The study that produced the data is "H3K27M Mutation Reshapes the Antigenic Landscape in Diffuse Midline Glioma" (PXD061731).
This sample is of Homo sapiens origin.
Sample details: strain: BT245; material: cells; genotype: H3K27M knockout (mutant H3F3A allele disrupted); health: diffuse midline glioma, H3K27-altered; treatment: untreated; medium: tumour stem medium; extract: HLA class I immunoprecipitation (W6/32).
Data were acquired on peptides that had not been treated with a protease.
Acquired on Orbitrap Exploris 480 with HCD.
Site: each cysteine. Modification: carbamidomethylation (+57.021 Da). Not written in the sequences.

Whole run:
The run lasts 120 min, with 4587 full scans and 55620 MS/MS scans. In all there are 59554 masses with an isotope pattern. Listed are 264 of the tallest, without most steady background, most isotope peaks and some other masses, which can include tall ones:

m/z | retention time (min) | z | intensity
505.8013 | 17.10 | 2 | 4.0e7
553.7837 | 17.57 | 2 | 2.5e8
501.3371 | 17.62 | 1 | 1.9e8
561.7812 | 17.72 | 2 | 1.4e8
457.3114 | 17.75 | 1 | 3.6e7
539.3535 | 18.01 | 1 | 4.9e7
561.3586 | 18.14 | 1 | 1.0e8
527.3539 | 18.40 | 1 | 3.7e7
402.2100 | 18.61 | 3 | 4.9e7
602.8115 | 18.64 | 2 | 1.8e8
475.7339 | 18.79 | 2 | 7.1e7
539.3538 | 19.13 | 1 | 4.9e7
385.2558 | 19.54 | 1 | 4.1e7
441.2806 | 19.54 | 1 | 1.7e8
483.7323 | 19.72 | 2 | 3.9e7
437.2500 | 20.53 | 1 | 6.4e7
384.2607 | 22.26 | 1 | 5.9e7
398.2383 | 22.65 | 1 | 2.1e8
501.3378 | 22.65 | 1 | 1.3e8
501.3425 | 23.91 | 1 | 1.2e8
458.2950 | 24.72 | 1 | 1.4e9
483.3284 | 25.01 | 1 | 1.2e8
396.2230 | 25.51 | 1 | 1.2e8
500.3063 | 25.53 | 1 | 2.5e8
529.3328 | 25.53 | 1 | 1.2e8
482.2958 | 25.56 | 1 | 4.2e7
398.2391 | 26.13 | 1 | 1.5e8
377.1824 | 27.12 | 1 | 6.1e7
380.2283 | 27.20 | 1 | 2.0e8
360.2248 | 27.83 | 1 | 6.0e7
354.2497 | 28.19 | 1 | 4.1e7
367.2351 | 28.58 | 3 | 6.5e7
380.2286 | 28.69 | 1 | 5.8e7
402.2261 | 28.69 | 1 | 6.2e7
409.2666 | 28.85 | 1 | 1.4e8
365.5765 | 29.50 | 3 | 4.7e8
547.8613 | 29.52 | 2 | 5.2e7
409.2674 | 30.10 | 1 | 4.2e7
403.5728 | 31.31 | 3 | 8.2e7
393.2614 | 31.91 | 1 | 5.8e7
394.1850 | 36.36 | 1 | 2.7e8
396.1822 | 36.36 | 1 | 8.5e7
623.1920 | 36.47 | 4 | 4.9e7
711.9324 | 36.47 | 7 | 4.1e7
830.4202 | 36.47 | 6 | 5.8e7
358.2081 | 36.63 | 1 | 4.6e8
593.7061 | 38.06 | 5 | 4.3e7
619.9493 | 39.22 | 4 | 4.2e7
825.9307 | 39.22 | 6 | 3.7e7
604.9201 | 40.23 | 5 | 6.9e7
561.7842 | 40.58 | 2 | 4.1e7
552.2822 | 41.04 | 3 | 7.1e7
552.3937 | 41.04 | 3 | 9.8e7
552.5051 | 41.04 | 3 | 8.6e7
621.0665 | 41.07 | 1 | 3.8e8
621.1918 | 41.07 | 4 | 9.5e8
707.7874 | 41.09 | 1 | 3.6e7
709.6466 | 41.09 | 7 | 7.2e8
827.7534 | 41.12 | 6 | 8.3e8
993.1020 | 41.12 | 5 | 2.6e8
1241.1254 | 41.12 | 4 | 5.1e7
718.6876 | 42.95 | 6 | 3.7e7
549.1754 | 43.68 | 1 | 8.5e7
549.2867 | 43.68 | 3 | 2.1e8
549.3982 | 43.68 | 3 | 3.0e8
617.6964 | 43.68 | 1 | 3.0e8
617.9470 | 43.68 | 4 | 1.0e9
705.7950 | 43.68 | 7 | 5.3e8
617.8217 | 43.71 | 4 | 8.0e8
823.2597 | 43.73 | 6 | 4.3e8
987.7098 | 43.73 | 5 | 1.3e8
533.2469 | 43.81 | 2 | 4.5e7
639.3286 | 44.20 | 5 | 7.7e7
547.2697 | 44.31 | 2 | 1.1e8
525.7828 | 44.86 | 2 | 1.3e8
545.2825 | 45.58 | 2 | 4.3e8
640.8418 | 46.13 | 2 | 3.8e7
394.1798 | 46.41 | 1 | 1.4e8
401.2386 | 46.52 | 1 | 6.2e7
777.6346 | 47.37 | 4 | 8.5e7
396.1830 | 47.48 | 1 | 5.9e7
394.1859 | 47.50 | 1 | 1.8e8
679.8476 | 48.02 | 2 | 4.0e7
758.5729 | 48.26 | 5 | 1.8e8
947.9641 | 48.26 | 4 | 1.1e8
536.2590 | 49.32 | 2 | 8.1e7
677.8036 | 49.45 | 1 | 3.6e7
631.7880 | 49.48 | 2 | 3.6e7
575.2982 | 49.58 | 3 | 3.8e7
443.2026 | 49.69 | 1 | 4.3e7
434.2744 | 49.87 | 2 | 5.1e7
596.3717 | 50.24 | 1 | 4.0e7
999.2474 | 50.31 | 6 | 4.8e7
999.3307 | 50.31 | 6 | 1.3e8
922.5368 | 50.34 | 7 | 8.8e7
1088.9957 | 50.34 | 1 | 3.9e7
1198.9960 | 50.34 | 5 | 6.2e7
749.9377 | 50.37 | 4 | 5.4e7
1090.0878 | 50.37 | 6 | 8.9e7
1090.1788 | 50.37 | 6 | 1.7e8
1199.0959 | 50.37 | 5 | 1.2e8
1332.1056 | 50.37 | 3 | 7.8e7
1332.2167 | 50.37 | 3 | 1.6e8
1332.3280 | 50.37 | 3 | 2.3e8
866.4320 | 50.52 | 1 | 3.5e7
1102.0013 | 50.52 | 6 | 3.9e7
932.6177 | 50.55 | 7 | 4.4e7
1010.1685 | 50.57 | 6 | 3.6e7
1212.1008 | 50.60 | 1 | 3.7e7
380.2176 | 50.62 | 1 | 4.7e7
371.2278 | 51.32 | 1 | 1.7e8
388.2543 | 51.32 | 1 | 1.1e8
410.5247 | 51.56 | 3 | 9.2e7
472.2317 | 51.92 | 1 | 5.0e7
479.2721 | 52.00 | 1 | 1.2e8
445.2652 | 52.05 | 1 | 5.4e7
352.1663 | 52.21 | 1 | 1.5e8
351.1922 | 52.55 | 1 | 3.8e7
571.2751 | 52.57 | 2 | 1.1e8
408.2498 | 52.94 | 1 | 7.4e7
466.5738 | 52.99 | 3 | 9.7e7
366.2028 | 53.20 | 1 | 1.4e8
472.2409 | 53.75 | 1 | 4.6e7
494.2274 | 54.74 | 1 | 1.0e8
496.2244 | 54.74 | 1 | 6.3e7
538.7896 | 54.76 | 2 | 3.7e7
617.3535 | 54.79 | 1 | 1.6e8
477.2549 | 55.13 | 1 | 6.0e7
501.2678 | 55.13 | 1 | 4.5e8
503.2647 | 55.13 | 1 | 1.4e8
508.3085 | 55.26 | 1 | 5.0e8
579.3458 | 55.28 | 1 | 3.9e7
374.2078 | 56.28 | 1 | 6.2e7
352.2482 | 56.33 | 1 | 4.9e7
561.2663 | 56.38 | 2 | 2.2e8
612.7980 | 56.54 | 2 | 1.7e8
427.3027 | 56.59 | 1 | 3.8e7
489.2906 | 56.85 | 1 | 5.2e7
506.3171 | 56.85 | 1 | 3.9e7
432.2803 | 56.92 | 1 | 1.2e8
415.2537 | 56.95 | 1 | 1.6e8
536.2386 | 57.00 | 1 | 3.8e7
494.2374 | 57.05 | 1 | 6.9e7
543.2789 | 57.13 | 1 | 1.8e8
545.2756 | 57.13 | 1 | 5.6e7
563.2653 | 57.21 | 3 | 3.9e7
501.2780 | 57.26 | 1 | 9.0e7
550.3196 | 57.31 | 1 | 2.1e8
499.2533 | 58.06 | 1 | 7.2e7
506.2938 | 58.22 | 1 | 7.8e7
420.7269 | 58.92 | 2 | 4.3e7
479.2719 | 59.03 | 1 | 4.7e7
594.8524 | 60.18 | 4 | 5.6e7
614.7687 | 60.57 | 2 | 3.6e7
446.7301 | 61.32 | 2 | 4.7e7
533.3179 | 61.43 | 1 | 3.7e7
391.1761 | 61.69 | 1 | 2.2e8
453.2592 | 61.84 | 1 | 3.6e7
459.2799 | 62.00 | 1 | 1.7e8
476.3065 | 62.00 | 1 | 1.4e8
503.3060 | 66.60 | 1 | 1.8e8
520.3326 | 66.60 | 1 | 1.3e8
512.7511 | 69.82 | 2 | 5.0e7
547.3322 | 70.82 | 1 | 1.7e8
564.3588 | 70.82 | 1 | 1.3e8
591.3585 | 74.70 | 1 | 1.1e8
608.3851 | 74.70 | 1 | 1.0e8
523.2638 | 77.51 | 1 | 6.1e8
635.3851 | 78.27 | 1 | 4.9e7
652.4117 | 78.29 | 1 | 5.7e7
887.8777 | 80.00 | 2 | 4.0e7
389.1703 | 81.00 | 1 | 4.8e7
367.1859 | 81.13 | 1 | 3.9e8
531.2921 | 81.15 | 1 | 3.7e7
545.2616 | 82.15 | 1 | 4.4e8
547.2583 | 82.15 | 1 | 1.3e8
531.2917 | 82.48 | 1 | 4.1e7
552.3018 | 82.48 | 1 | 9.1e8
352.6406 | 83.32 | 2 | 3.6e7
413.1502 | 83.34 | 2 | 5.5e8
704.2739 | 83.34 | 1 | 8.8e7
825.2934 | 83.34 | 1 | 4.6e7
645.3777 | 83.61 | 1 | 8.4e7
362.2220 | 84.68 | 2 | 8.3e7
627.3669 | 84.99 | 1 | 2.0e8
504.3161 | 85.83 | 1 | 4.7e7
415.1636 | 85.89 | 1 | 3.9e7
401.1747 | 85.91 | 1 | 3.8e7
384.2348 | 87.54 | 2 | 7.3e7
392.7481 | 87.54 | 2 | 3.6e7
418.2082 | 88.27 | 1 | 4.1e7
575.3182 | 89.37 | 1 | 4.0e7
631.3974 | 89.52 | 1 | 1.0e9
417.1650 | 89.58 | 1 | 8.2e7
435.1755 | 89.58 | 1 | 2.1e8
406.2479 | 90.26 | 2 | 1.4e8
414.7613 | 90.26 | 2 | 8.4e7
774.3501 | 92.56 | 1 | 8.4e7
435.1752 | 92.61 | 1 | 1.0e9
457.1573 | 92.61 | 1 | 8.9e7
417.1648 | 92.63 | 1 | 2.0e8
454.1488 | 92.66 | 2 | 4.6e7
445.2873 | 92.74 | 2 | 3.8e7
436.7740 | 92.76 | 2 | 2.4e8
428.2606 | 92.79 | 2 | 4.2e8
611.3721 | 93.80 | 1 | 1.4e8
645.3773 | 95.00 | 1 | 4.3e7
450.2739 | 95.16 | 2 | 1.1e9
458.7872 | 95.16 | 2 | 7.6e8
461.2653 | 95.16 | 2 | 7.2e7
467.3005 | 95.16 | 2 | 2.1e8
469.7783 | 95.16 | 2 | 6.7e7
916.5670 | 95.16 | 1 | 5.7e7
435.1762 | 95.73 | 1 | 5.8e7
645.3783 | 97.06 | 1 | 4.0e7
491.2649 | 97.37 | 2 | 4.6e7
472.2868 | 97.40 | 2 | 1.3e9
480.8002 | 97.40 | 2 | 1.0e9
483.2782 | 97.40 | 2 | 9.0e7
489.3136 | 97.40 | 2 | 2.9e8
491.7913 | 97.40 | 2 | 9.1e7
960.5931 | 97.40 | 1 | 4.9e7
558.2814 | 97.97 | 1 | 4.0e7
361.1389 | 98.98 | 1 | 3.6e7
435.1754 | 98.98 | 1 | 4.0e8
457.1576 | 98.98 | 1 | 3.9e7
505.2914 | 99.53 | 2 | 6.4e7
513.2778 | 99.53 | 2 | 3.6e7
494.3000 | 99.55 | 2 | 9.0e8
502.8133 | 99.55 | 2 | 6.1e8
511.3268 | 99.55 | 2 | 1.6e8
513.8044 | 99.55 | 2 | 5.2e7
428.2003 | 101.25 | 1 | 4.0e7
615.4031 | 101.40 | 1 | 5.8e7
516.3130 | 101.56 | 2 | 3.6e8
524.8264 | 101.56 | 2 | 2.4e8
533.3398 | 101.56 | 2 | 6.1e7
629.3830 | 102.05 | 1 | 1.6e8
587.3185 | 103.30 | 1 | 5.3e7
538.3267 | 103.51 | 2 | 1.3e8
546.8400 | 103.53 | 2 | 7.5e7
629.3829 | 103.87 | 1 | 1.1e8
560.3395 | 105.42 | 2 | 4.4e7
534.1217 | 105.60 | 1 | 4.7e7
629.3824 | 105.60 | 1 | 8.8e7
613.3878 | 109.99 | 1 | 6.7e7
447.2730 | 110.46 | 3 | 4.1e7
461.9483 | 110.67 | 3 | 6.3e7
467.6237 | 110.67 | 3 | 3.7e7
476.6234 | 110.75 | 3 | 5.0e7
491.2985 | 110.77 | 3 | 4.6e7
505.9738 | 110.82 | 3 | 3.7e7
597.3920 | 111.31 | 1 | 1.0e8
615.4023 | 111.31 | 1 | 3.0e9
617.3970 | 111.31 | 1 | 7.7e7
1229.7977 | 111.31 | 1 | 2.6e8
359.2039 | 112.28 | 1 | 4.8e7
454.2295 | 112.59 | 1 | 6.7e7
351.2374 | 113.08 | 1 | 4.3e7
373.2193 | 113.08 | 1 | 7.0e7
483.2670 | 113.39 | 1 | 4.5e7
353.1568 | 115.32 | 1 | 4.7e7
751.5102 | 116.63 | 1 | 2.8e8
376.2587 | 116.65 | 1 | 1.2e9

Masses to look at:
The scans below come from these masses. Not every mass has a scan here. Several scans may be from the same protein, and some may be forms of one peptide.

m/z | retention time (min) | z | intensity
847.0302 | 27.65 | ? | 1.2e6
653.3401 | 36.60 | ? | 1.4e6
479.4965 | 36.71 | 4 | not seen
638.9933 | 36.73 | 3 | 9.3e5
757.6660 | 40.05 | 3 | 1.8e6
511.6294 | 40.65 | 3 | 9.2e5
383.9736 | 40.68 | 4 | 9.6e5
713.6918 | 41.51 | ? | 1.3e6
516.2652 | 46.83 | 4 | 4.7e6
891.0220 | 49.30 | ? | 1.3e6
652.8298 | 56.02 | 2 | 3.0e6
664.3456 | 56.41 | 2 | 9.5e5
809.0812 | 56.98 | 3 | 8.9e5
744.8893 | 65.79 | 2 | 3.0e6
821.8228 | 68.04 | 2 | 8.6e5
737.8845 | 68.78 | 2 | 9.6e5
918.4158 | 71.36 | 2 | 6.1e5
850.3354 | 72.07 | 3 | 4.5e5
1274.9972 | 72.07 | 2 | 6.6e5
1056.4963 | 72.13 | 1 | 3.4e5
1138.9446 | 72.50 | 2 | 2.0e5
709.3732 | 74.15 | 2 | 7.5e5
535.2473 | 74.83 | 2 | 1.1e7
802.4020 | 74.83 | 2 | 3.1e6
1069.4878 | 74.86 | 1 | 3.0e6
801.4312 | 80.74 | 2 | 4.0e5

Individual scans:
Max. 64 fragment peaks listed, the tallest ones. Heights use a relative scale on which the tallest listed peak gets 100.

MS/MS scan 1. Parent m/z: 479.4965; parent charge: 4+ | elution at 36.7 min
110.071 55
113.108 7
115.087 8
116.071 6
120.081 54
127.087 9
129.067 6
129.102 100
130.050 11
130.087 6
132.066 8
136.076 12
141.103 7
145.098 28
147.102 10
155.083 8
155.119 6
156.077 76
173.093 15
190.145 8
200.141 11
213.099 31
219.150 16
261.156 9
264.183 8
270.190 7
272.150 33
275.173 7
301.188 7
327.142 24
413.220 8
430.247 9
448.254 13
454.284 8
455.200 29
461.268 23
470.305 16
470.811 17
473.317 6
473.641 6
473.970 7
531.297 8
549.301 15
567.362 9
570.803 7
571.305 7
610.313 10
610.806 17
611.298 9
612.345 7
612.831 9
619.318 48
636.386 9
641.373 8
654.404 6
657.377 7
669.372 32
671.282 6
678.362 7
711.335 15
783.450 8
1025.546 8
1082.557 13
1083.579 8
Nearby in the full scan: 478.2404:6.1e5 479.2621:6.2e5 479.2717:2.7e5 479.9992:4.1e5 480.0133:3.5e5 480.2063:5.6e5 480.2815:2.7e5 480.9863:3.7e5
Suggested sequence: TAKFTEPSRILSEGANGH (confident, 99%)
Source protein: JNK1/MAPK8-associated membrane protein (JKAMP, Q9P055)
Matched peaks: 110.071 = imm(H); 120.081 = imm(F); 129.067 = GA internal; 145.098 = a2; 155.083 = b2-H2O; 156.077 = y1; 173.093 = b2; 200.141 = AK internal; 213.099 = y2; 301.188 = b3; 327.142 = y3; 413.220 = y12+++; 430.247 = b4-H2O; 448.254 = b4; 455.200 = y5; 531.297 = b5-H2O; 549.301 = b5; 567.362 = PSRIL internal; 610.313 = y12-H2O++; 610.806 = y12-NH3++; 619.318 = y12++; 671.282 = y7

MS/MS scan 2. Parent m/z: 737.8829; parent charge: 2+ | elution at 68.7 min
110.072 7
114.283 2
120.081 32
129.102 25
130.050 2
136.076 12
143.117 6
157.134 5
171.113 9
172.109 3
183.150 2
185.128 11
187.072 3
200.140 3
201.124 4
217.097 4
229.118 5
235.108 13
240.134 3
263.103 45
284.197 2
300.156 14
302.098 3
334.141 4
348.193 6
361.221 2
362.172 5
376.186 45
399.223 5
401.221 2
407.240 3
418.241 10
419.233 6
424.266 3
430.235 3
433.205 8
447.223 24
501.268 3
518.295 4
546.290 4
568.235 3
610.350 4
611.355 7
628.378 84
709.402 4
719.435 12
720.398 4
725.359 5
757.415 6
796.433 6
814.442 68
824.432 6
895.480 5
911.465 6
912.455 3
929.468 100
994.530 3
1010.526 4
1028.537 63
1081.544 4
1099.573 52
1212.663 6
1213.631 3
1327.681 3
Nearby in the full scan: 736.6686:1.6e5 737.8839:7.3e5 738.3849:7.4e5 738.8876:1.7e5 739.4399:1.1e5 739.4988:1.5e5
Suggested sequence: FDIAVDGEPLGRVS (confident, 99%)
Source protein: Peptidyl-prolyl cis-trans isomerase A (PPIA, P62937)
Matched peaks: 120.081 = imm(F); 143.117 = AV-CO internal; 157.134 = IA-CO internal; 171.113 = AV internal; 185.128 = IA internal; 187.072 = GE internal; 201.124 = DI-CO internal; 229.118 = DI internal; 235.108 = a2; 263.103 = b2; 284.197 = IAV internal; 300.156 = DIA internal; 302.098 = DGE internal; 348.193 = a3; 361.221 = y3; 376.186 = b3; 399.223 = DIAV internal; 418.241 = y4; 424.266 = PLGR internal; 447.223 = b4; 518.295 = a5; 546.290 = b5; 611.355 = y6-NH3; 628.378 = y6; 757.415 = y7; 796.433 = y8-H2O; 814.442 = y8; 911.465 = y9-H2O; 929.468 = y9; 1010.526 = y10-H2O; 1028.537 = y10; 1099.573 = y11; 1212.663 = y12; 1327.681 = y13

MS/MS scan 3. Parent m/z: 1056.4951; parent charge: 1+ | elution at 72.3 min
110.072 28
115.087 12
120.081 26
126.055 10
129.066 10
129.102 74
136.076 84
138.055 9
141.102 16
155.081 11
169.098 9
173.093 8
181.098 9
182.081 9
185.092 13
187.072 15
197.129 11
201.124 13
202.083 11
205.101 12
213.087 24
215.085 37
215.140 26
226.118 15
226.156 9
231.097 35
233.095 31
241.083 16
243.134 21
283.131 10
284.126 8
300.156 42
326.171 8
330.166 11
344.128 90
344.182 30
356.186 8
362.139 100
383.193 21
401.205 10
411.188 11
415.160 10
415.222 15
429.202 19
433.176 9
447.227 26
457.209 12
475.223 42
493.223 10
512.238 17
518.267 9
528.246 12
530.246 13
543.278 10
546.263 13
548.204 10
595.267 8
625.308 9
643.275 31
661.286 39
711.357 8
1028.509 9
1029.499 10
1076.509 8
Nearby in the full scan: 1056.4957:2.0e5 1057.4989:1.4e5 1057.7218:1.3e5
Suggested sequence: MTEIADLTY (confident, 99%)
Source protein: Epsin-2 (EPN2, O95208)
Matched peaks: 136.076 = imm(Y); 182.081 = y1; 205.101 = a2; 233.095 = b2; 283.131 = y2; 300.156 = IAD internal; 326.171 = TEI-H2O internal; 330.166 = DLT internal; 344.182 = TEI internal; 362.139 = b3; 401.205 = ADLT internal; 415.222 = TEIA internal; 429.202 = EIAD internal; 447.227 = a4; 457.209 = b4-H2O; 475.223 = b4; 518.267 = a5; 528.246 = b5-H2O; 546.263 = b5; 643.275 = b6-H2O; 661.286 = b6

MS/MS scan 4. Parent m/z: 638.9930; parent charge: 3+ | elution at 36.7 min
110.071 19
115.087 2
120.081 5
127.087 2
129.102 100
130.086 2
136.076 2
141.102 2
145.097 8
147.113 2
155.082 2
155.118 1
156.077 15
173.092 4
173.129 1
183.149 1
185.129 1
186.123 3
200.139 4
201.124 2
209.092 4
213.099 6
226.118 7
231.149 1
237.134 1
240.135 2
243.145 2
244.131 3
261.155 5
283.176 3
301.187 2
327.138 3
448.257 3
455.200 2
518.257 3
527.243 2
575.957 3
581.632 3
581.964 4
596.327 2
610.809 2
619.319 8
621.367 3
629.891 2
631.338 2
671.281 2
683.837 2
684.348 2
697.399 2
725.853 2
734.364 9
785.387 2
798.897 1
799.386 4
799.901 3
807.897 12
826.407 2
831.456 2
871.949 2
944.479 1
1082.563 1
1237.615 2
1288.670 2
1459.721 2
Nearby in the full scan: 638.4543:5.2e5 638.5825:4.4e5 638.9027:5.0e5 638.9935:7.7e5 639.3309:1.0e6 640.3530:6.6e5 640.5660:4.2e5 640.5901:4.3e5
Same neutral mass as scan 1, at another charge and at about the same time. The peaks in common include that scan's b3, b4, y1, y2, y3, y5, y7 and y12++.
Suggested sequence: TAKFTEPSRILSEGANGH (confident, 99%)
Source protein: JNK1/MAPK8-associated membrane protein (JKAMP, Q9P055)
Matched peaks: 110.071 = imm(H); 120.081 = imm(F); 145.097 = a2; 155.082 = b2-H2O; 156.077 = y1; 173.092 = b2; 213.099 = y2; 283.176 = b3-H2O; 301.187 = b3; 327.138 = y3; 448.257 = b4; 455.200 = y5; 581.632 = y16+++; 581.964 = y16+++ isotope; 610.809 = y12-NH3++; 619.319 = y12++; 671.281 = y7; 683.837 = y13++; 725.853 = y14-NH3++; 734.364 = y14++; 798.897 = y15-H2O++; 799.386 = y15-NH3++; 807.897 = y15++; 871.949 = y16++; 1237.615 = y12

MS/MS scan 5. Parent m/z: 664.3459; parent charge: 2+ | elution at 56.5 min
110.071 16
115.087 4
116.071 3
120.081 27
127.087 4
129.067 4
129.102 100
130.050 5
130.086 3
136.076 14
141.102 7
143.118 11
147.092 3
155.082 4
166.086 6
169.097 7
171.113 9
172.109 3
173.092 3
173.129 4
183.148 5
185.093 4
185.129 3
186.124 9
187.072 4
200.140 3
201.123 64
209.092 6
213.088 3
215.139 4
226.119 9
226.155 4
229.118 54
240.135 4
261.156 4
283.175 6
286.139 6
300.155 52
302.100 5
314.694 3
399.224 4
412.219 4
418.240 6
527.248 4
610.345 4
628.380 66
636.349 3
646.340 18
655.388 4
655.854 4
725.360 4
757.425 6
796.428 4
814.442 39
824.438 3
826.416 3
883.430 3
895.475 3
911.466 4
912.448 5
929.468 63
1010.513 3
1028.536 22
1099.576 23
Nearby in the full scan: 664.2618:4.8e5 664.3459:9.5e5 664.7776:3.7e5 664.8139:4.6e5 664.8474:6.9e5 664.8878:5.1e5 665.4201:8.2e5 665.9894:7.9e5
Relative to scan 2, the neutral mass is about 147.07 Da lighter. Shared peaks include scan 2's y4, y6, y7, y8, y9, y10 and y11. Moved by the same mass: scan 2's b3 to 229.118 (b2 here), b4 to 300.155 (b3 here), b5 to 399.224 (b4 here).
Suggested sequence: DIAVDGEPLGRVS (confident, 99%)
Source protein: Peptidyl-prolyl cis-trans isomerase A (PPIA, P62937)
Matched peaks: 143.118 = AV-CO internal; 171.113 = AV internal; 185.129 = IA internal; 187.072 = GE internal; 201.123 = a2; 229.118 = b2; 286.139 = AVD internal; 300.155 = b3; 302.100 = DGE internal; 314.694 = y6++; 399.224 = b4; 418.240 = y4; 628.380 = y6; 757.425 = y7; 796.428 = y8-H2O; 814.442 = y8; 911.466 = y9-H2O; 912.448 = y9-NH3; 929.468 = y9; 1028.536 = y10; 1099.576 = y11

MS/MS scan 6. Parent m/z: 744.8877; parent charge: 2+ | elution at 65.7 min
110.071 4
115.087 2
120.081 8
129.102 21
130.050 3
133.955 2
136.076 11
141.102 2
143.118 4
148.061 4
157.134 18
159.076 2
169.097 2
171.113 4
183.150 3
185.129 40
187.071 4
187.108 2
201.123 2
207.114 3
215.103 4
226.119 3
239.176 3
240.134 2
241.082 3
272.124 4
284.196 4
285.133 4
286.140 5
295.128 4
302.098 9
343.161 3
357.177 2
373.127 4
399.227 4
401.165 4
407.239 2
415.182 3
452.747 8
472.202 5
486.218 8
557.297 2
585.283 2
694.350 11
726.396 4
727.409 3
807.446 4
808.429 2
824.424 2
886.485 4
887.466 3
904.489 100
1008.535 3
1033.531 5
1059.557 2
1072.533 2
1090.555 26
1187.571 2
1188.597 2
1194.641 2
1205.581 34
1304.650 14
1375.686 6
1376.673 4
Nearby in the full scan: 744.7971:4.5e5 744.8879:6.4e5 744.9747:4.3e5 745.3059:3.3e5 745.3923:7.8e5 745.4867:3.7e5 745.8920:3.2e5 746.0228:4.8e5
Suggested sequence: IAVDGEPLGRVSFE (confident, 99%)
Source protein: Peptidyl-prolyl cis-trans isomerase A (PPIA, P62937)
Matched peaks: 120.081 = imm(F); 130.050 = y1-H2O; 143.118 = AV-CO internal; 148.061 = y1; 157.134 = a2; 159.076 = GE-CO internal; 169.097 = VS-H2O internal; 171.113 = AV internal; 185.129 = b2; 187.071 = GE internal; 187.108 = VS internal; 215.103 = VD internal; 272.124 = VDG internal; 284.196 = b3; 286.140 = AVD internal; 295.128 = y2; 302.098 = DGE internal; 343.161 = AVDG internal; 399.227 = b4; 401.165 = VDGE internal; 452.747 = y8++; 557.297 = a6; 585.283 = b6; 694.350 = y6; 807.446 = y7; 886.485 = y8-H2O; 887.466 = y8-NH3; 904.489 = y8; 1033.531 = y9; 1072.533 = y10-H2O; 1090.555 = y10; 1187.571 = y11-H2O; 1194.641 = b12; 1205.581 = y11; 1304.650 = y12; 1375.686 = y13

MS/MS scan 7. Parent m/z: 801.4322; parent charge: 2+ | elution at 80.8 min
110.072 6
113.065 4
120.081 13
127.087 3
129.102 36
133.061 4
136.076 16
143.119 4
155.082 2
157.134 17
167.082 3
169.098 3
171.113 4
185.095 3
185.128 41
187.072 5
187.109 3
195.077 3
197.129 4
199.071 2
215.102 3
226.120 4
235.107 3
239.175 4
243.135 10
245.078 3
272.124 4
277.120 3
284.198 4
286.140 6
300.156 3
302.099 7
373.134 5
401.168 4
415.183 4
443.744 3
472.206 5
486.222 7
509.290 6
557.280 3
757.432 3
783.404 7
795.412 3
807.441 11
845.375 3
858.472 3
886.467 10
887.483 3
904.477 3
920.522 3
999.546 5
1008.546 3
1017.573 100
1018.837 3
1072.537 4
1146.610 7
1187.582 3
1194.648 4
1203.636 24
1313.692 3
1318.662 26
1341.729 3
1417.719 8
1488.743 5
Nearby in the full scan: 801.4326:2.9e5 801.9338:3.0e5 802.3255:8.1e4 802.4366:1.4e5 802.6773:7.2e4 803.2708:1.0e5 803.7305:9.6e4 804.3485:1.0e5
Relative to scan 6, the neutral mass is about 113.09 Da heavier. The peaks in common include that scan's b2, b3 and b12. Moved by the same mass, divided by the ion's charge: scan 6's y6 to 807.441 (y7 here), y7 to 920.522 (y8 here), y8 to 1017.573 (y9 here), y8++ to 509.290 (y9++ here), y9 to 1146.610 (y10 here).
Suggested sequence: IAVDGEPLGRVSFEL (confident, 99%)
Source protein: Peptidyl-prolyl cis-trans isomerase A (PPIA, P62937)
Matched peaks: 120.081 = imm(F); 143.119 = AV-CO internal; 157.134 = a2; 169.098 = VS-H2O internal; 171.113 = AV internal; 185.128 = b2; 187.072 = GE internal; 187.109 = VS internal; 215.102 = VD internal; 235.107 = SF internal; 243.135 = y2-H2O; 272.124 = VDG internal; 277.120 = FE internal; 284.198 = b3; 286.140 = AVD internal; 302.099 = DGE internal; 401.168 = VDGE internal; 509.290 = y9++; 795.412 = b8; 807.441 = y7; 920.522 = y8; 999.546 = y9-H2O; 1008.546 = b10; 1017.573 = y9; 1146.610 = y10; 1194.648 = b12; 1203.636 = y11; 1318.662 = y12; 1341.729 = b13; 1417.719 = y13; 1488.743 = y14

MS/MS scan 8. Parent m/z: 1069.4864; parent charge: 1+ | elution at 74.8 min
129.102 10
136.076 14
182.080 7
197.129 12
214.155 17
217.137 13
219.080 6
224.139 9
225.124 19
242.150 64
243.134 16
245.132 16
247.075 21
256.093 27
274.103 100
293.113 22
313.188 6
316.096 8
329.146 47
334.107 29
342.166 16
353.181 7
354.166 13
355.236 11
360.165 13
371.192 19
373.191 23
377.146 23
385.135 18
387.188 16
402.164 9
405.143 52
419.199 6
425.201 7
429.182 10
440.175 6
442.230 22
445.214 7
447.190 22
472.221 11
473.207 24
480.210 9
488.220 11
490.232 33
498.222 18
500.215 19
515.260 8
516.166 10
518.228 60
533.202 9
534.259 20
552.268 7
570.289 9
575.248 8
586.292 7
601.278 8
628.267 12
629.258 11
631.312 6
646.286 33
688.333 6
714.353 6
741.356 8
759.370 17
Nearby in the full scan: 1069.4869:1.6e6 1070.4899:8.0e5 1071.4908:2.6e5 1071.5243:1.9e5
Suggested sequence: ASDMLQLEY (confident, 99%)
Source protein: Kelch repeat and BTB domain-containing protein 6 (KBTBD6, Q86V97) (or a close relative)
Matched peaks: 136.076 = imm(Y); 182.080 = y1; 274.103 = b3; 293.113 = y2-H2O; 316.096 = SDM-H2O internal; 334.107 = SDM internal; 353.181 = QLE-H2O internal; 355.236 = LQL internal; 371.192 = QLE internal; 373.191 = MLQ internal; 377.146 = a4; 405.143 = b4; 447.190 = SDML internal; 488.220 = DMLQ internal; 490.232 = a5; 500.215 = b5-H2O; 518.228 = b5; 534.259 = y4-H2O; 552.268 = y4; 629.258 = b6-NH3; 646.286 = b6; 741.356 = b7-H2O; 759.370 = b7

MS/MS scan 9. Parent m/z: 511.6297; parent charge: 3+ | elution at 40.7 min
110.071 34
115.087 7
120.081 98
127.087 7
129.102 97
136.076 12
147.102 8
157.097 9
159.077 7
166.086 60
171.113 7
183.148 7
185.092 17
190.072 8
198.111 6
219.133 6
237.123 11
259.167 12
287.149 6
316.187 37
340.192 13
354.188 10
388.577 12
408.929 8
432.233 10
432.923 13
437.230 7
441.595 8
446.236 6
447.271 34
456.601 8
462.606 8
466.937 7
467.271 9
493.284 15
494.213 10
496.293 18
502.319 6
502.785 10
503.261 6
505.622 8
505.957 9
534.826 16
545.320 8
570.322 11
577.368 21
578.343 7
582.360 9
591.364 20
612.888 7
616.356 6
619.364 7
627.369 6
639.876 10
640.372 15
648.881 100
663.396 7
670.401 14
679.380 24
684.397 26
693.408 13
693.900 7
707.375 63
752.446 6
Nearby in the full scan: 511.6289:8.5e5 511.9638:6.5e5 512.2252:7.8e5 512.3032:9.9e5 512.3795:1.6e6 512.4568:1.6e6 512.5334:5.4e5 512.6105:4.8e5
Suggested sequence: FRQLAPRAKLDAF (confident, 99%)
Source protein: Extracellular superoxide dismutase [Cu-Zn] (SOD3, P08294)
Matched peaks: 120.081 = imm(F); 166.086 = y1; 237.123 = y2; 287.149 = b2-NH3; 432.233 = b3; 462.606 = y12+++; 505.622 = precursor-H2O+++; 505.957 = precursor-NH3+++; 534.826 = b9++; 545.320 = b4; 582.360 = b10-H2O++; 591.364 = b10++; 616.356 = b5; 639.876 = b11-H2O++; 640.372 = b11-NH3++; 648.881 = b11++; 684.397 = b12++; 693.408 = y12++

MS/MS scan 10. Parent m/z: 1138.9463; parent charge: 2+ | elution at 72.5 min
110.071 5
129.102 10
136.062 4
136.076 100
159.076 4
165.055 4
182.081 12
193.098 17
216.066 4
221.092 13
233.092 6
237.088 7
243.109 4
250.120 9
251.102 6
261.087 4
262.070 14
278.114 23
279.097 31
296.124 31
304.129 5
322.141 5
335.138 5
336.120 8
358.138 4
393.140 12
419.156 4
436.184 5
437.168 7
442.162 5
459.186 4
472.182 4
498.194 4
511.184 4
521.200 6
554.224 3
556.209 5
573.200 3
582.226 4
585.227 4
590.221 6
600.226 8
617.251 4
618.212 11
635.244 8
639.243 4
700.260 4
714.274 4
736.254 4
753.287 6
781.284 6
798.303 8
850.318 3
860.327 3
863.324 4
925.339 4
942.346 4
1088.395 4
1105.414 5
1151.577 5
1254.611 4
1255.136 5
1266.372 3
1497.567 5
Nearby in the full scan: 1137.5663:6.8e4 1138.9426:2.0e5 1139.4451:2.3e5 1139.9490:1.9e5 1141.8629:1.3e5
Suggested sequence: YGGDQNYSGYGGYDYTGYNY (confident, 99%)
Source protein: Heterogeneous nuclear ribonucleoprotein D-like (HNRNPDL, O14979)
Matched peaks: 136.076 = imm(Y); 159.076 = TG internal; 182.081 = y1; 193.098 = a2; 221.092 = b2; 233.092 = YS-H2O internal; 243.109 = QN internal; 250.120 = a3; 251.102 = YS internal; 278.114 = b3; 279.097 = y2-NH3; 296.124 = y2; 304.129 = YTG-H2O internal; 322.141 = YTG internal; 336.120 = GYD internal; 358.138 = DQN internal; 393.140 = b4; 436.184 = TGYN internal; 437.168 = DYTG internal; 442.162 = y3-NH3; 459.186 = y3; 521.200 = b5; 600.226 = y5-NH3; 617.251 = y5; 618.212 = b6-NH3; 635.244 = b6; 781.284 = b7-NH3; 798.303 = b7; 925.339 = b9-NH3; 942.346 = b9; 1088.395 = b10-NH3; 1105.414 = b10; 1497.567 = b14

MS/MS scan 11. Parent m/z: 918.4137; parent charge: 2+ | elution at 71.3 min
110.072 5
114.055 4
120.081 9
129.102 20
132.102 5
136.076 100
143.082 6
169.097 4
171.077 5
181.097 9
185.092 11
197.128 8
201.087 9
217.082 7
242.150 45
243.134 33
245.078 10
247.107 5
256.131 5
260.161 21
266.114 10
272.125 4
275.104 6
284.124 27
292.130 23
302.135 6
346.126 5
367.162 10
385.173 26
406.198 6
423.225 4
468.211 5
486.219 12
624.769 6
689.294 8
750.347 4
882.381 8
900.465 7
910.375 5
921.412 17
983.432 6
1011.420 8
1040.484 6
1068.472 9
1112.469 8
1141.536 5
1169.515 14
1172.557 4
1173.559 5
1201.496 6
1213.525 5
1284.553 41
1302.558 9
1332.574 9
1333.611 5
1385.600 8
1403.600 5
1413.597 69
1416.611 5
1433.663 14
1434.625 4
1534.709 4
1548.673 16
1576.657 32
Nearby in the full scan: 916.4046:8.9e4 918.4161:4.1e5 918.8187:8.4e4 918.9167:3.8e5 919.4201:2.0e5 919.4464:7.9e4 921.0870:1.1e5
Suggested sequence: [+42.0106]-ASTTTCTRFTDEYQL (confident, 99%)
Source protein: Calcium/calmodulin-dependent protein kinase type II subunit delta (CAMK2D, Q13557)
Matched peaks: 114.055 = b1; 120.081 = imm(F); 132.102 = y1; 136.076 = imm(Y); 201.087 = b2; 217.082 = TD internal; 242.150 = y2-H2O; 243.134 = y2-NH3; 245.078 = DE internal; 260.161 = y2; 284.124 = b3-H2O; 292.130 = YQ internal; 302.135 = b3; 346.126 = TDE internal; 385.173 = b4-H2O; 406.198 = y3-NH3; 423.225 = y3; 486.219 = b5-H2O; 921.412 = b8; 1040.484 = a9; 1068.472 = b9; 1141.536 = a10; 1169.515 = b10; 1172.557 = y9; 1173.559 = y9 isotope; 1284.553 = b11; 1385.600 = a12; 1413.597 = b12; 1416.611 = y11-NH3; 1548.673 = a13; 1576.657 = b13

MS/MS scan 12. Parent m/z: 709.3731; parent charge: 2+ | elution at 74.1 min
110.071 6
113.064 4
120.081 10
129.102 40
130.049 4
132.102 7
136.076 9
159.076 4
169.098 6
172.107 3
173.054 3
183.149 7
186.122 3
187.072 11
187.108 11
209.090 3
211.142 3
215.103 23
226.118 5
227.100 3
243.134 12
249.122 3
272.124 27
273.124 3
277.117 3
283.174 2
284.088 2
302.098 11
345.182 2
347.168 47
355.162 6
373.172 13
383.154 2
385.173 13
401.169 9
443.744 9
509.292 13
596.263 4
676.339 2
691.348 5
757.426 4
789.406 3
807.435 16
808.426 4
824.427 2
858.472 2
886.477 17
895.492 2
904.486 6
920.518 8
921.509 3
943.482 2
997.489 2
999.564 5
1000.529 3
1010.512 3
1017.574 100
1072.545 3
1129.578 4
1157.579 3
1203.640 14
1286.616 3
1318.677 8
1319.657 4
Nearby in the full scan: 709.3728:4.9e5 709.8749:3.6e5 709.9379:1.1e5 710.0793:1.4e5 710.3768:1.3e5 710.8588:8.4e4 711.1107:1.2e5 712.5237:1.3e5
Relative to scan 7, the neutral mass is about 184.12 Da lighter. The peaks in common include that scan's y7, y8, y9, y9++, y11 and y12. Shifted by that mass: scan 7's b10 to 824.427 (b8 here).
Suggested sequence: VDGEPLGRVSFEL (confident, 99%)
Source protein: Peptidyl-prolyl cis-trans isomerase A (PPIA, P62937)
Matched peaks: 120.081 = imm(F); 132.102 = y1; 159.076 = GE-CO internal; 173.054 = DG internal; 183.149 = PL-CO internal; 187.072 = GE internal; 187.108 = a2; 211.142 = PL internal; 215.103 = b2; 243.134 = y2-H2O; 249.122 = FE-CO internal; 272.124 = b3; 277.117 = FE internal; 284.088 = DGE-H2O internal; 302.098 = DGE internal; 373.172 = a4; 383.154 = b4-H2O; 401.169 = b4; 509.292 = y9++; 807.435 = y7; 824.427 = b8; 920.518 = y8; 999.564 = y9-H2O; 1017.574 = y9; 1129.578 = y10-NH3; 1157.579 = b11; 1203.640 = y11; 1318.677 = y12

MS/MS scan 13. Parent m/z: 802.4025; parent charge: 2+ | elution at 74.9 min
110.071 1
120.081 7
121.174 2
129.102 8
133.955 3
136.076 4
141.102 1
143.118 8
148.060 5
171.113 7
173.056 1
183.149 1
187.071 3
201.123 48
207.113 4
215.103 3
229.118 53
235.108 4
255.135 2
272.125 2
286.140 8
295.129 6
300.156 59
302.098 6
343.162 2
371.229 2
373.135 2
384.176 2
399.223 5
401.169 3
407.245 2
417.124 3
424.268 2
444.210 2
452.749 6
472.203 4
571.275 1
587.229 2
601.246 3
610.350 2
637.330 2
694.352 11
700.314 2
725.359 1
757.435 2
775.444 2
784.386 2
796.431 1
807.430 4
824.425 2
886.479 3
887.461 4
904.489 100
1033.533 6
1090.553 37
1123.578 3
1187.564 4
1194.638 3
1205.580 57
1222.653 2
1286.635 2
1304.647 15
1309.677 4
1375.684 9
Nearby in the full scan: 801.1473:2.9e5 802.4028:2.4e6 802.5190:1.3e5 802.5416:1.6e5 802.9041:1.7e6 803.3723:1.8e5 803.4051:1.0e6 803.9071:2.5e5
Against scan 6, the neutral mass is about 115.03 Da heavier. Recurring here: that scan's y7, y8, y8++, y9, y10, y11, y12 and y13. Moved by the same mass: that scan's b2 to 300.156 (b3 here), b3 to 399.223 (b4 here), b6 to 700.314 (b7 here), b12 to 1309.677 (b13 here).
Suggested sequence: DIAVDGEPLGRVSFE (confident, 99%)
Source protein: Peptidyl-prolyl cis-trans isomerase A (PPIA, P62937)
Matched peaks: 120.081 = imm(F); 143.118 = AV-CO internal; 148.060 = y1; 171.113 = AV internal; 173.056 = DG internal; 187.071 = GE internal; 201.123 = a2; 207.113 = SF-CO internal; 215.103 = VD internal; 229.118 = b2; 235.108 = SF internal; 272.125 = VDG internal; 286.140 = AVD internal; 295.129 = y2; 300.156 = b3; 302.098 = DGE internal; 343.162 = AVDG internal; 371.229 = a4; 399.223 = b4; 401.169 = VDGE internal; 424.268 = PLGR internal; 452.749 = y8++; 571.275 = b6; 637.330 = y5; 694.352 = y6; 700.314 = b7; 807.430 = y7; 886.479 = y8-H2O; 887.461 = y8-NH3; 904.489 = y8; 1033.533 = y9; 1090.553 = y10; 1123.578 = b11; 1187.564 = y11-H2O; 1205.580 = y11; 1222.653 = b12; 1286.635 = y12-H2O; 1304.647 = y12; 1309.677 = b13; 1375.684 = y13

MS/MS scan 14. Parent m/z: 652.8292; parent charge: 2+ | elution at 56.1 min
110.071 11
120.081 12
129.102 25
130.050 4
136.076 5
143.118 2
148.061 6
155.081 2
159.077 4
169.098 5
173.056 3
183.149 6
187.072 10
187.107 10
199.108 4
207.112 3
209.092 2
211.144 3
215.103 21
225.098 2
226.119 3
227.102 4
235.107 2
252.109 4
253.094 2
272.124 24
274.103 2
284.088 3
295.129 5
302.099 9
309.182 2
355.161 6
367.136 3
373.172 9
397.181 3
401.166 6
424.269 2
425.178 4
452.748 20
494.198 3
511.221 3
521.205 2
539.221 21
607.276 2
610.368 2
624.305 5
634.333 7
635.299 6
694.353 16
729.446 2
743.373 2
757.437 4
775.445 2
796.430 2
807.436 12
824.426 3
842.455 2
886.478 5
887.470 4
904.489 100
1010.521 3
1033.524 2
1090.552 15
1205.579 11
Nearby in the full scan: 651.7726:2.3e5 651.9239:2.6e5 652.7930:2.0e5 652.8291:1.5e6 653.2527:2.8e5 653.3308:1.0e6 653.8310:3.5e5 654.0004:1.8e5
Against scan 12, this peptide measures about 113.09 Da lighter. Recurring here: that scan's b2, b3, b4 and b8. Moved by the same mass, divided by the ion's charge: scan 12's y7 to 694.353 (y6 here), y8 to 807.436 (y7 here), y9 to 904.489 (y8 here), y9++ to 452.748 (y8++ here), y11 to 1090.552 (y10 here).
Suggested sequence: VDGEPLGRVSFE (confident, 99%)
Source protein: Peptidyl-prolyl cis-trans isomerase A (PPIA, P62937)
Matched peaks: 120.081 = imm(F); 130.050 = y1-H2O; 148.061 = y1; 159.077 = GE-CO internal; 173.056 = DG internal; 183.149 = PL-CO internal; 187.072 = GE internal; 187.107 = a2; 199.108 = EP-CO internal; 207.112 = SF-CO internal; 209.092 = EP-H2O internal; 211.144 = PL internal; 215.103 = b2; 227.102 = EP internal; 235.107 = SF internal; 272.124 = b3; 284.088 = DGE-H2O internal; 295.129 = y2; 302.099 = DGE internal; 373.172 = a4; 401.166 = b4; 424.269 = PLGR internal; 452.748 = y8++; 610.368 = PLGRVS internal; 694.353 = y6; 796.430 = a8; 807.436 = y7; 824.426 = b8; 886.478 = y8-H2O; 887.470 = y8-NH3; 904.489 = y8; 1010.521 = b10; 1033.524 = y9; 1090.552 = y10; 1205.579 = y11

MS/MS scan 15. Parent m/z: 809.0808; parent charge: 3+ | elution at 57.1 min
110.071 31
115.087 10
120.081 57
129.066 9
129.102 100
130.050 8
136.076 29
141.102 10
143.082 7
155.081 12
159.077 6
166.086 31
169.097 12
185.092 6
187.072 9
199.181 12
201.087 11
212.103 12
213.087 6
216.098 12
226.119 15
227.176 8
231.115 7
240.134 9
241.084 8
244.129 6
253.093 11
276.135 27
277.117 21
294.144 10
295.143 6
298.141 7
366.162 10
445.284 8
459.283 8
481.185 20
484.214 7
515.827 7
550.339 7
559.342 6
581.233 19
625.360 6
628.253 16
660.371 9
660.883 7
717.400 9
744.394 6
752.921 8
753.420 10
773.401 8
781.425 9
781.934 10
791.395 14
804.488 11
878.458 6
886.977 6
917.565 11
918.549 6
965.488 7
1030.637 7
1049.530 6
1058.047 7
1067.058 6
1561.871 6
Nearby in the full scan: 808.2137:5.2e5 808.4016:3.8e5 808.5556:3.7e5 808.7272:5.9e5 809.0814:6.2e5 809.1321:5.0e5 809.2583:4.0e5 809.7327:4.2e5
Suggested sequence: ILKHTGPGILSMANAGPNTNGSQF (confident, 99%)
Source protein: Peptidyl-prolyl cis-trans isomerase A (PPIA, P62937)
Matched peaks: 110.071 = imm(H); 120.081 = imm(F); 166.086 = y1; 199.181 = a2; 212.103 = GPG internal; 226.119 = AGP internal; 227.176 = b2; 276.135 = y2-H2O; 277.117 = y2-NH3; 294.144 = y2; 459.283 = b9++; 484.214 = PNTNG internal; 515.827 = b10++; 550.339 = b11-H2O++; 559.342 = b11++; 660.371 = b13++; 717.400 = b14++; 744.394 = b15-NH3++; 752.921 = b15++; 753.420 = b15++ isotope; 781.425 = b16++; 804.488 = b8; 878.458 = b18-NH3++; 886.977 = b18++; 917.565 = b9; 1030.637 = b10; 1058.047 = b22-NH3++; 1561.871 = b16

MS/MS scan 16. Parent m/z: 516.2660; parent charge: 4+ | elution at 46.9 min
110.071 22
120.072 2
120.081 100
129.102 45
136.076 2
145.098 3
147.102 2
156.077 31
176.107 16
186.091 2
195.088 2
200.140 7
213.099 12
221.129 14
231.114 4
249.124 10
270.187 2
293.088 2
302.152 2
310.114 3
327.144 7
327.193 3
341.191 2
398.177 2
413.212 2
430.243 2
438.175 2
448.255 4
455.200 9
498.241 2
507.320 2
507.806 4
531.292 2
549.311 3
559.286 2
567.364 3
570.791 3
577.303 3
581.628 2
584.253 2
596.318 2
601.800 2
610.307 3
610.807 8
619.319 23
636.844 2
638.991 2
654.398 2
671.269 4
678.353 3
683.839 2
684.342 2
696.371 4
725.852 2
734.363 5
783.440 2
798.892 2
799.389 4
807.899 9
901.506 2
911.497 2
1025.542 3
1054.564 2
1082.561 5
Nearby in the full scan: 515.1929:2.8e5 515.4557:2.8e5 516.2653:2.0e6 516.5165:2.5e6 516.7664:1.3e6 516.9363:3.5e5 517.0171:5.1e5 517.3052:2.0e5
Relative to scan 4, this peptide measures about 147.08 Da heavier. The peaks in common include that scan's y3, y5, y7, y12++, y13++, y14++, y15++ and y16+++. Moved by the same mass: that scan's b3 to 448.255 (b4 here).
Suggested sequence: FTAKFTEPSRILSEGANGH (confident, 99%)
Source protein: JNK1/MAPK8-associated membrane protein (JKAMP, Q9P055)
Matched peaks: 110.071 = imm(H); 120.081 = imm(F); 156.077 = y1; 195.088 = y2-H2O; 200.140 = AK internal; 213.099 = y2; 221.129 = a2; 231.114 = b2-H2O; 249.124 = b2; 302.152 = b3-H2O; 310.114 = y3-NH3; 327.144 = y3; 341.191 = PSR internal; 398.177 = y4; 413.212 = b7++; 430.243 = b4-H2O; 438.175 = y5-NH3; 448.255 = b4; 455.200 = y5; 567.364 = PSRIL internal; 570.791 = y11++; 581.628 = y16+++; 610.307 = y12-H2O++; 610.807 = y12-NH3++; 619.319 = y12++; 638.991 = y18+++; 654.398 = PSRILS internal; 671.269 = y7; 683.839 = y13++; 684.342 = y13++ isotope; 696.371 = b6; 725.852 = y14-NH3++; 734.363 = y14++; 798.892 = y15-H2O++; 799.389 = y15-NH3++; 807.899 = y15++

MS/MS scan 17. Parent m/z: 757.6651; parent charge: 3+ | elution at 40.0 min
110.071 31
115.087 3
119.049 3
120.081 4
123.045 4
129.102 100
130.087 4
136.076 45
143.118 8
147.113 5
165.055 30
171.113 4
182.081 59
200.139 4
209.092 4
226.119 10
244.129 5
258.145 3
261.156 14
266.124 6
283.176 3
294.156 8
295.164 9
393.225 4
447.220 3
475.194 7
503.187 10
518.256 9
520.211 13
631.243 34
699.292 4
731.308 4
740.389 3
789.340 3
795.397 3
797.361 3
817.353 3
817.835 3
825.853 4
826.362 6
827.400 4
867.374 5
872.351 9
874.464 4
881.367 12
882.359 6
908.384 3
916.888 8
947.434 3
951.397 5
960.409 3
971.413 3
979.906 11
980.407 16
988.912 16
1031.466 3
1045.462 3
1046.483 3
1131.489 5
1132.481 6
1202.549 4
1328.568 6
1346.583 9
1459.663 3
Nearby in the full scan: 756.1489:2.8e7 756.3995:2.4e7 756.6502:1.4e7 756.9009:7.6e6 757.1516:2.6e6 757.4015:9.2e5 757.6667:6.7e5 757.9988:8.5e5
Suggested sequence: YSDHQPSGPYYGHSGQASGLY (probable, 90%)
Source protein: Transcription factor SOX-10 (SOX10, P56693)
Matched peaks: 110.071 = imm(H); 136.076 = imm(Y); 143.118 = GL-CO internal; 171.113 = GL internal; 182.081 = y1; 226.119 = QP internal; 258.145 = SGL internal; 266.124 = HQ internal; 295.164 = y2; 475.194 = a4; 503.187 = b4; 631.243 = b5; 872.351 = b8; 881.367 = b16++; 908.384 = b17-NH3++; 916.888 = b17++; 951.397 = b9-H2O; 960.409 = b18++; 979.906 = b19-H2O++; 980.407 = b19-NH3++; 988.912 = b19++; 1045.462 = b20++; 1132.481 = b10

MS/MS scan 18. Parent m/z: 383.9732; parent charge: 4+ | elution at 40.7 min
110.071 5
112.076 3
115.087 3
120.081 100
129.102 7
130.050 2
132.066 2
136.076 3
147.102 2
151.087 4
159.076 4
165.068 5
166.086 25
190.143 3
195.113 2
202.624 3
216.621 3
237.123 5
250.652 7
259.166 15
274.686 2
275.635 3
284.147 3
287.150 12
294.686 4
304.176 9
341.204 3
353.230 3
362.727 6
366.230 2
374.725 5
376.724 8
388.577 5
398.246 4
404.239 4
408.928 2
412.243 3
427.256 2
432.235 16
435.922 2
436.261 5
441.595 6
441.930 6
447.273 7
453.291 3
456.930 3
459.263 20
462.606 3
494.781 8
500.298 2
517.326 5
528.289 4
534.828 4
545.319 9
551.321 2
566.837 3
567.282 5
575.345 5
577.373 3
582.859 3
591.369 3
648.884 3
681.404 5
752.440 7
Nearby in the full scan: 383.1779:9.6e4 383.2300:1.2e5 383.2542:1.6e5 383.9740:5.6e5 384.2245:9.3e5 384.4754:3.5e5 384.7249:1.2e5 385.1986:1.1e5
The same neutral mass as scan 9, at another charge and at about the same time. The peaks in common include scan 9's b3, b4, b9++, b10++, b11++, y1, y2 and y12+++.
Suggested sequence: FRQLAPRAKLDAF (confident, 99%)
Source protein: Extracellular superoxide dismutase [Cu-Zn] (SOD3, P08294)
Matched peaks: 120.081 = imm(F); 166.086 = y1; 216.621 = b3++; 237.123 = y2; 287.150 = b2-NH3; 304.176 = b2; 404.239 = a3; 432.235 = b3; 453.291 = PRAK internal; 459.263 = y8++; 462.606 = y12+++; 494.781 = y9++; 517.326 = a4; 528.289 = b4-NH3; 534.828 = b9++; 545.319 = b4; 551.321 = y10++; 582.859 = b10-NH3++; 591.369 = b10++; 648.884 = b11++; 681.404 = PRAKLD internal

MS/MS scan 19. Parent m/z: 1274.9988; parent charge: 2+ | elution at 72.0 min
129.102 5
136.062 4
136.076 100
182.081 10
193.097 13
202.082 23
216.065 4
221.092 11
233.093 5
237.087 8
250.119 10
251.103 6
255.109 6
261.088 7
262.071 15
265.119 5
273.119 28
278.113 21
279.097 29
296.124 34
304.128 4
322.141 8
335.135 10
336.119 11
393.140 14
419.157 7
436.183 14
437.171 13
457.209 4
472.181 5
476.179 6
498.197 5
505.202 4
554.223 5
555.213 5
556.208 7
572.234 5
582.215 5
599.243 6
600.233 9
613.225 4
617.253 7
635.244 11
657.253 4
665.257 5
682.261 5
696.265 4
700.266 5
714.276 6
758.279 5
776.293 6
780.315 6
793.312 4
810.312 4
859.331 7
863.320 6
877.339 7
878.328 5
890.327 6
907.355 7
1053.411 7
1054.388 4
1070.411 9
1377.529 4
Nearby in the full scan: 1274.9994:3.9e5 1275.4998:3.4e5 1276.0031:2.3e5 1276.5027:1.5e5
Compared with scan 10, this peptide measures about 272.11 Da heavier. Recurring here: that scan's y1, y2 and y5. Shifted by that mass: that scan's b4 to 665.257 (b7 here), b5 to 793.312 (b8 here), b6 to 907.355 (b9 here), b7 to 1070.411 (b10 here), b10 to 1377.529 (b13 here).
Suggested sequence: NSAYGGDQNYSGYGGYDYTGYNY (confident, 99%)
Source protein: Heterogeneous nuclear ribonucleoprotein D-like (HNRNPDL, O14979)
Matched peaks: 136.076 = imm(Y); 182.081 = y1; 193.097 = YG-CO internal; 202.082 = b2; 221.092 = YG internal; 233.093 = YS-H2O internal; 251.103 = YS internal; 255.109 = b3-H2O; 265.119 = YT internal; 273.119 = b3; 278.113 = y2-H2O; 279.097 = y2-NH3; 296.124 = y2; 304.128 = SAY-H2O internal; 322.141 = SAY internal; 335.135 = GYN internal; 336.119 = GYD internal; 393.140 = YGGD internal; 419.157 = b4-NH3; 436.183 = b4; 476.179 = b5-NH3; 498.197 = y4-H2O; 599.243 = y5-H2O; 600.233 = y5-NH3; 617.253 = y5; 665.257 = b7; 780.315 = y6; 793.312 = b8; 877.339 = y7-H2O; 878.328 = y7-NH3; 890.327 = b9-NH3; 907.355 = b9; 1070.411 = b10; 1377.529 = b13

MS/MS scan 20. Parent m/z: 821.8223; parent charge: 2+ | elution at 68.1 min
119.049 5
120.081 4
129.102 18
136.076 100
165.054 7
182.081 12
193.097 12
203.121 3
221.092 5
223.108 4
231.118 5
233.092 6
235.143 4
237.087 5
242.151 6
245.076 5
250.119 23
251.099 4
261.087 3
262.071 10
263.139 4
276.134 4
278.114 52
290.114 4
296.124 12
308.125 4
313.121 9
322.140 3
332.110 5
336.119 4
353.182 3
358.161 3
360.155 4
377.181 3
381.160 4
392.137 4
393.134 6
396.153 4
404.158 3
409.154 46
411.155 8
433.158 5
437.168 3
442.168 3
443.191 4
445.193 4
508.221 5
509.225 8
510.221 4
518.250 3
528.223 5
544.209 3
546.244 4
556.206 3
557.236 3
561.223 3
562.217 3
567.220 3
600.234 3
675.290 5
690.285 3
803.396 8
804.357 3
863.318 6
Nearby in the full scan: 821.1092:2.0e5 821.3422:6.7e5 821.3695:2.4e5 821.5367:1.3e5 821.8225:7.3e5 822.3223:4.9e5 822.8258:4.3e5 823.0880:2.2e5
Relative to scan 10, this peptide measures about 634.25 Da lighter. The peaks in common include that scan's y1 and y2. Moved by the same mass: scan 10's b14 to 863.318 (b8 here).
Suggested sequence: YSGYGGYDYTGYNY (probable, 90%)
Source protein: Heterogeneous nuclear ribonucleoprotein D-like (HNRNPDL, O14979)
Matched peaks: 136.076 = imm(Y); 182.081 = y1; 223.108 = a2; 233.092 = b2-H2O; 251.099 = b2; 278.114 = y2-H2O; 290.114 = b3-H2O; 296.124 = y2; 308.125 = b3; 322.140 = YTG internal; 336.119 = GYD internal; 437.168 = DYTG internal; 567.220 = b6-H2O; 600.234 = y5-NH3; 863.318 = b8

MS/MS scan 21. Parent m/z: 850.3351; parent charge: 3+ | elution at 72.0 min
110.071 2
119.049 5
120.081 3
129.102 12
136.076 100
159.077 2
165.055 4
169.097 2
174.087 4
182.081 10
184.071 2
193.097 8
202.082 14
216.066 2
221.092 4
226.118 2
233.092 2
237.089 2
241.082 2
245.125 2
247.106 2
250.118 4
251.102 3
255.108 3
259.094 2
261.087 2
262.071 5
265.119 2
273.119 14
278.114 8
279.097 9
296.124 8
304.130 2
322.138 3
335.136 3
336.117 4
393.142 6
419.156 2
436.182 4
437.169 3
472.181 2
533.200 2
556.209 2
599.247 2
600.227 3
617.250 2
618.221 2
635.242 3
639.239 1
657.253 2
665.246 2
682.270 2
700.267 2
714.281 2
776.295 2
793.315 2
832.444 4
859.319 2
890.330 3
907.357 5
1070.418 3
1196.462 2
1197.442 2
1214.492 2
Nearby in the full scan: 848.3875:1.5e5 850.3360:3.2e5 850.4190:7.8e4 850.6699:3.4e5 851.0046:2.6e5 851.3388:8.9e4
The same neutral mass as scan 19, at another charge and at about the same time. Shared peaks include scan 19's b4, b7, b8, b9, b10, y1, y2 and y5.
Suggested sequence: NSAYGGDQNYSGYGGYDYTGYNY (confident, 99%)
Source protein: Heterogeneous nuclear ribonucleoprotein D-like (HNRNPDL, O14979)
Matched peaks: 136.076 = imm(Y); 159.077 = SA internal; 174.087 = a2; 182.081 = y1; 184.071 = b2-H2O; 193.097 = YG-CO internal; 202.082 = b2; 221.092 = YG internal; 233.092 = YS-H2O internal; 245.125 = a3; 247.106 = YT-H2O internal; 251.102 = YS internal; 255.108 = b3-H2O; 265.119 = YT internal; 273.119 = b3; 278.114 = y2-H2O; 279.097 = y2-NH3; 296.124 = y2; 304.130 = SAY-H2O internal; 322.138 = SAY internal; 335.136 = GYN internal; 336.117 = GYD internal; 393.142 = YGGD internal; 419.156 = b4-NH3; 436.182 = b4; 437.169 = DYTG internal; 533.200 = b6-NH3; 599.247 = y5-H2O; 600.227 = y5-NH3; 617.250 = y5; 665.246 = b7; 776.295 = b8-NH3; 793.315 = b8; 890.330 = b9-NH3; 907.357 = b9; 1070.418 = b10; 1196.462 = b12-H2O; 1197.442 = b12-NH3

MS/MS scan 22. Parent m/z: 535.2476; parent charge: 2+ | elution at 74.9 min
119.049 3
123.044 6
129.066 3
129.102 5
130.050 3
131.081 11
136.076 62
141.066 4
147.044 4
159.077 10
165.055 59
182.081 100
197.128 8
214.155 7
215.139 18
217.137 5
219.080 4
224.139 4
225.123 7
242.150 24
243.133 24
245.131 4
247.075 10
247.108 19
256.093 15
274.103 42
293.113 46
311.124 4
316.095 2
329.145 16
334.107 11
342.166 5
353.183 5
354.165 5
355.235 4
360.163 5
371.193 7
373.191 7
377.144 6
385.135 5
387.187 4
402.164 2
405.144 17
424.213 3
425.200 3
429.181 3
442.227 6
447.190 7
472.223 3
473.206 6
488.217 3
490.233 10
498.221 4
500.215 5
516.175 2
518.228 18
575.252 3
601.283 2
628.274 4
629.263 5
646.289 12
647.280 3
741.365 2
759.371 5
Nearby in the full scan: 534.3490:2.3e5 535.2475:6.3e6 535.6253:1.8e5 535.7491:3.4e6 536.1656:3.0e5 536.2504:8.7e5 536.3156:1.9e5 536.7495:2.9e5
The same neutral mass as scan 8, at another charge and at about the same time. Shared peaks include that scan's b3, b4, b5, b6, b7 and y1.
Suggested sequence: ASDMLQLEY (confident, 99%)
Source protein: Kelch repeat and BTB domain-containing protein 6 (KBTBD6, Q86V97) (or a close relative)
Matched peaks: 131.081 = a2; 136.076 = imm(Y); 141.066 = b2-H2O; 159.077 = b2; 182.081 = y1; 214.155 = LQ-CO internal; 215.139 = LE-CO internal; 217.137 = ML-CO internal; 219.080 = DM-CO internal; 225.123 = LE-H2O internal; 242.150 = LQ internal; 243.133 = LE internal; 245.131 = ML internal; 247.075 = DM internal; 256.093 = b3-H2O; 274.103 = b3; 293.113 = y2-H2O; 311.124 = y2; 316.095 = SDM-H2O internal; 334.107 = SDM internal; 353.183 = QLE-H2O internal; 355.235 = LQL internal; 371.193 = QLE internal; 373.191 = MLQ internal; 405.144 = b4; 447.190 = SDML internal; 488.217 = DMLQ internal; 490.233 = a5; 500.215 = b5-H2O; 518.228 = b5; 628.274 = b6-H2O; 629.263 = b6-NH3; 646.289 = b6; 741.365 = b7-H2O; 759.371 = b7

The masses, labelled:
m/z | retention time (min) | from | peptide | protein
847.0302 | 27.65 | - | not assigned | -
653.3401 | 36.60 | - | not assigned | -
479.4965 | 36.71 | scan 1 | TAKFTEPSRILSEGANGH | JKAMP
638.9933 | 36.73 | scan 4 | TAKFTEPSRILSEGANGH | JKAMP
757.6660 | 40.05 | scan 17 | YSDHQPSGPYYGHSGQASGLY | SOX10
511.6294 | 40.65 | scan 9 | FRQLAPRAKLDAF | SOD3
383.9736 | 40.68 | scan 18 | FRQLAPRAKLDAF | SOD3
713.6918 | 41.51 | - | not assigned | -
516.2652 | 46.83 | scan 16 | FTAKFTEPSRILSEGANGH | JKAMP
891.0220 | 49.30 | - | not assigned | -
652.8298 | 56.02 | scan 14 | VDGEPLGRVSFE | PPIA
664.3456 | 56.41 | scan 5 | DIAVDGEPLGRVS | PPIA
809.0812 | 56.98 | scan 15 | ILKHTGPGILSMANAGPNTNGSQF | PPIA
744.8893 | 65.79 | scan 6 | IAVDGEPLGRVSFE | PPIA
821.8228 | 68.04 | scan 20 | YSGYGGYDYTGYNY | HNRNPDL
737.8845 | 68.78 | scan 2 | FDIAVDGEPLGRVS | PPIA
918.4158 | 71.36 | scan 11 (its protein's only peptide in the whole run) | [+42.0106]-ASTTTCTRFTDEYQL | CAMK2D (rests on one peptide)
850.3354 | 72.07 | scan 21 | NSAYGGDQNYSGYGGYDYTGYNY | HNRNPDL
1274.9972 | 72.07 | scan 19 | NSAYGGDQNYSGYGGYDYTGYNY | HNRNPDL
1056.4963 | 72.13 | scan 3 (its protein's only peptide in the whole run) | MTEIADLTY | EPN2 (rests on one peptide)
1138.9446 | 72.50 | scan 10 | YGGDQNYSGYGGYDYTGYNY | HNRNPDL
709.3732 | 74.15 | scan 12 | VDGEPLGRVSFEL | PPIA
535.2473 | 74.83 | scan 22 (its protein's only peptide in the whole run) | ASDMLQLEY | KBTBD6 (or a close relative) (rests on one peptide)
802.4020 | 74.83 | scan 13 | DIAVDGEPLGRVSFE | PPIA
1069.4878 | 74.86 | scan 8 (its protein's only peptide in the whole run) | ASDMLQLEY | KBTBD6 (or a close relative) (rests on one peptide)
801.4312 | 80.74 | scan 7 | IAVDGEPLGRVSFEL | PPIA

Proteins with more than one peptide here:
- Scans 1, 4 and 16: 2 peptides of JNK1/MAPK8-associated membrane protein (JKAMP, Q9P055). These scans cover residues 293-311 of its 311 residues.
- Scans 2, 5, 6, 7, 12, 13, 14 and 15: 8 peptides of Peptidyl-prolyl cis-trans isomerase A (PPIA, P62937). These scans cover residues 8-24 and 89-112 of its 165 residues.
- Scans 10, 19, 20 and 21: 3 peptides of Heterogeneous nuclear ribonucleoprotein D-like (HNRNPDL, O14979). These scans cover residues 362-384 of its 420 residues.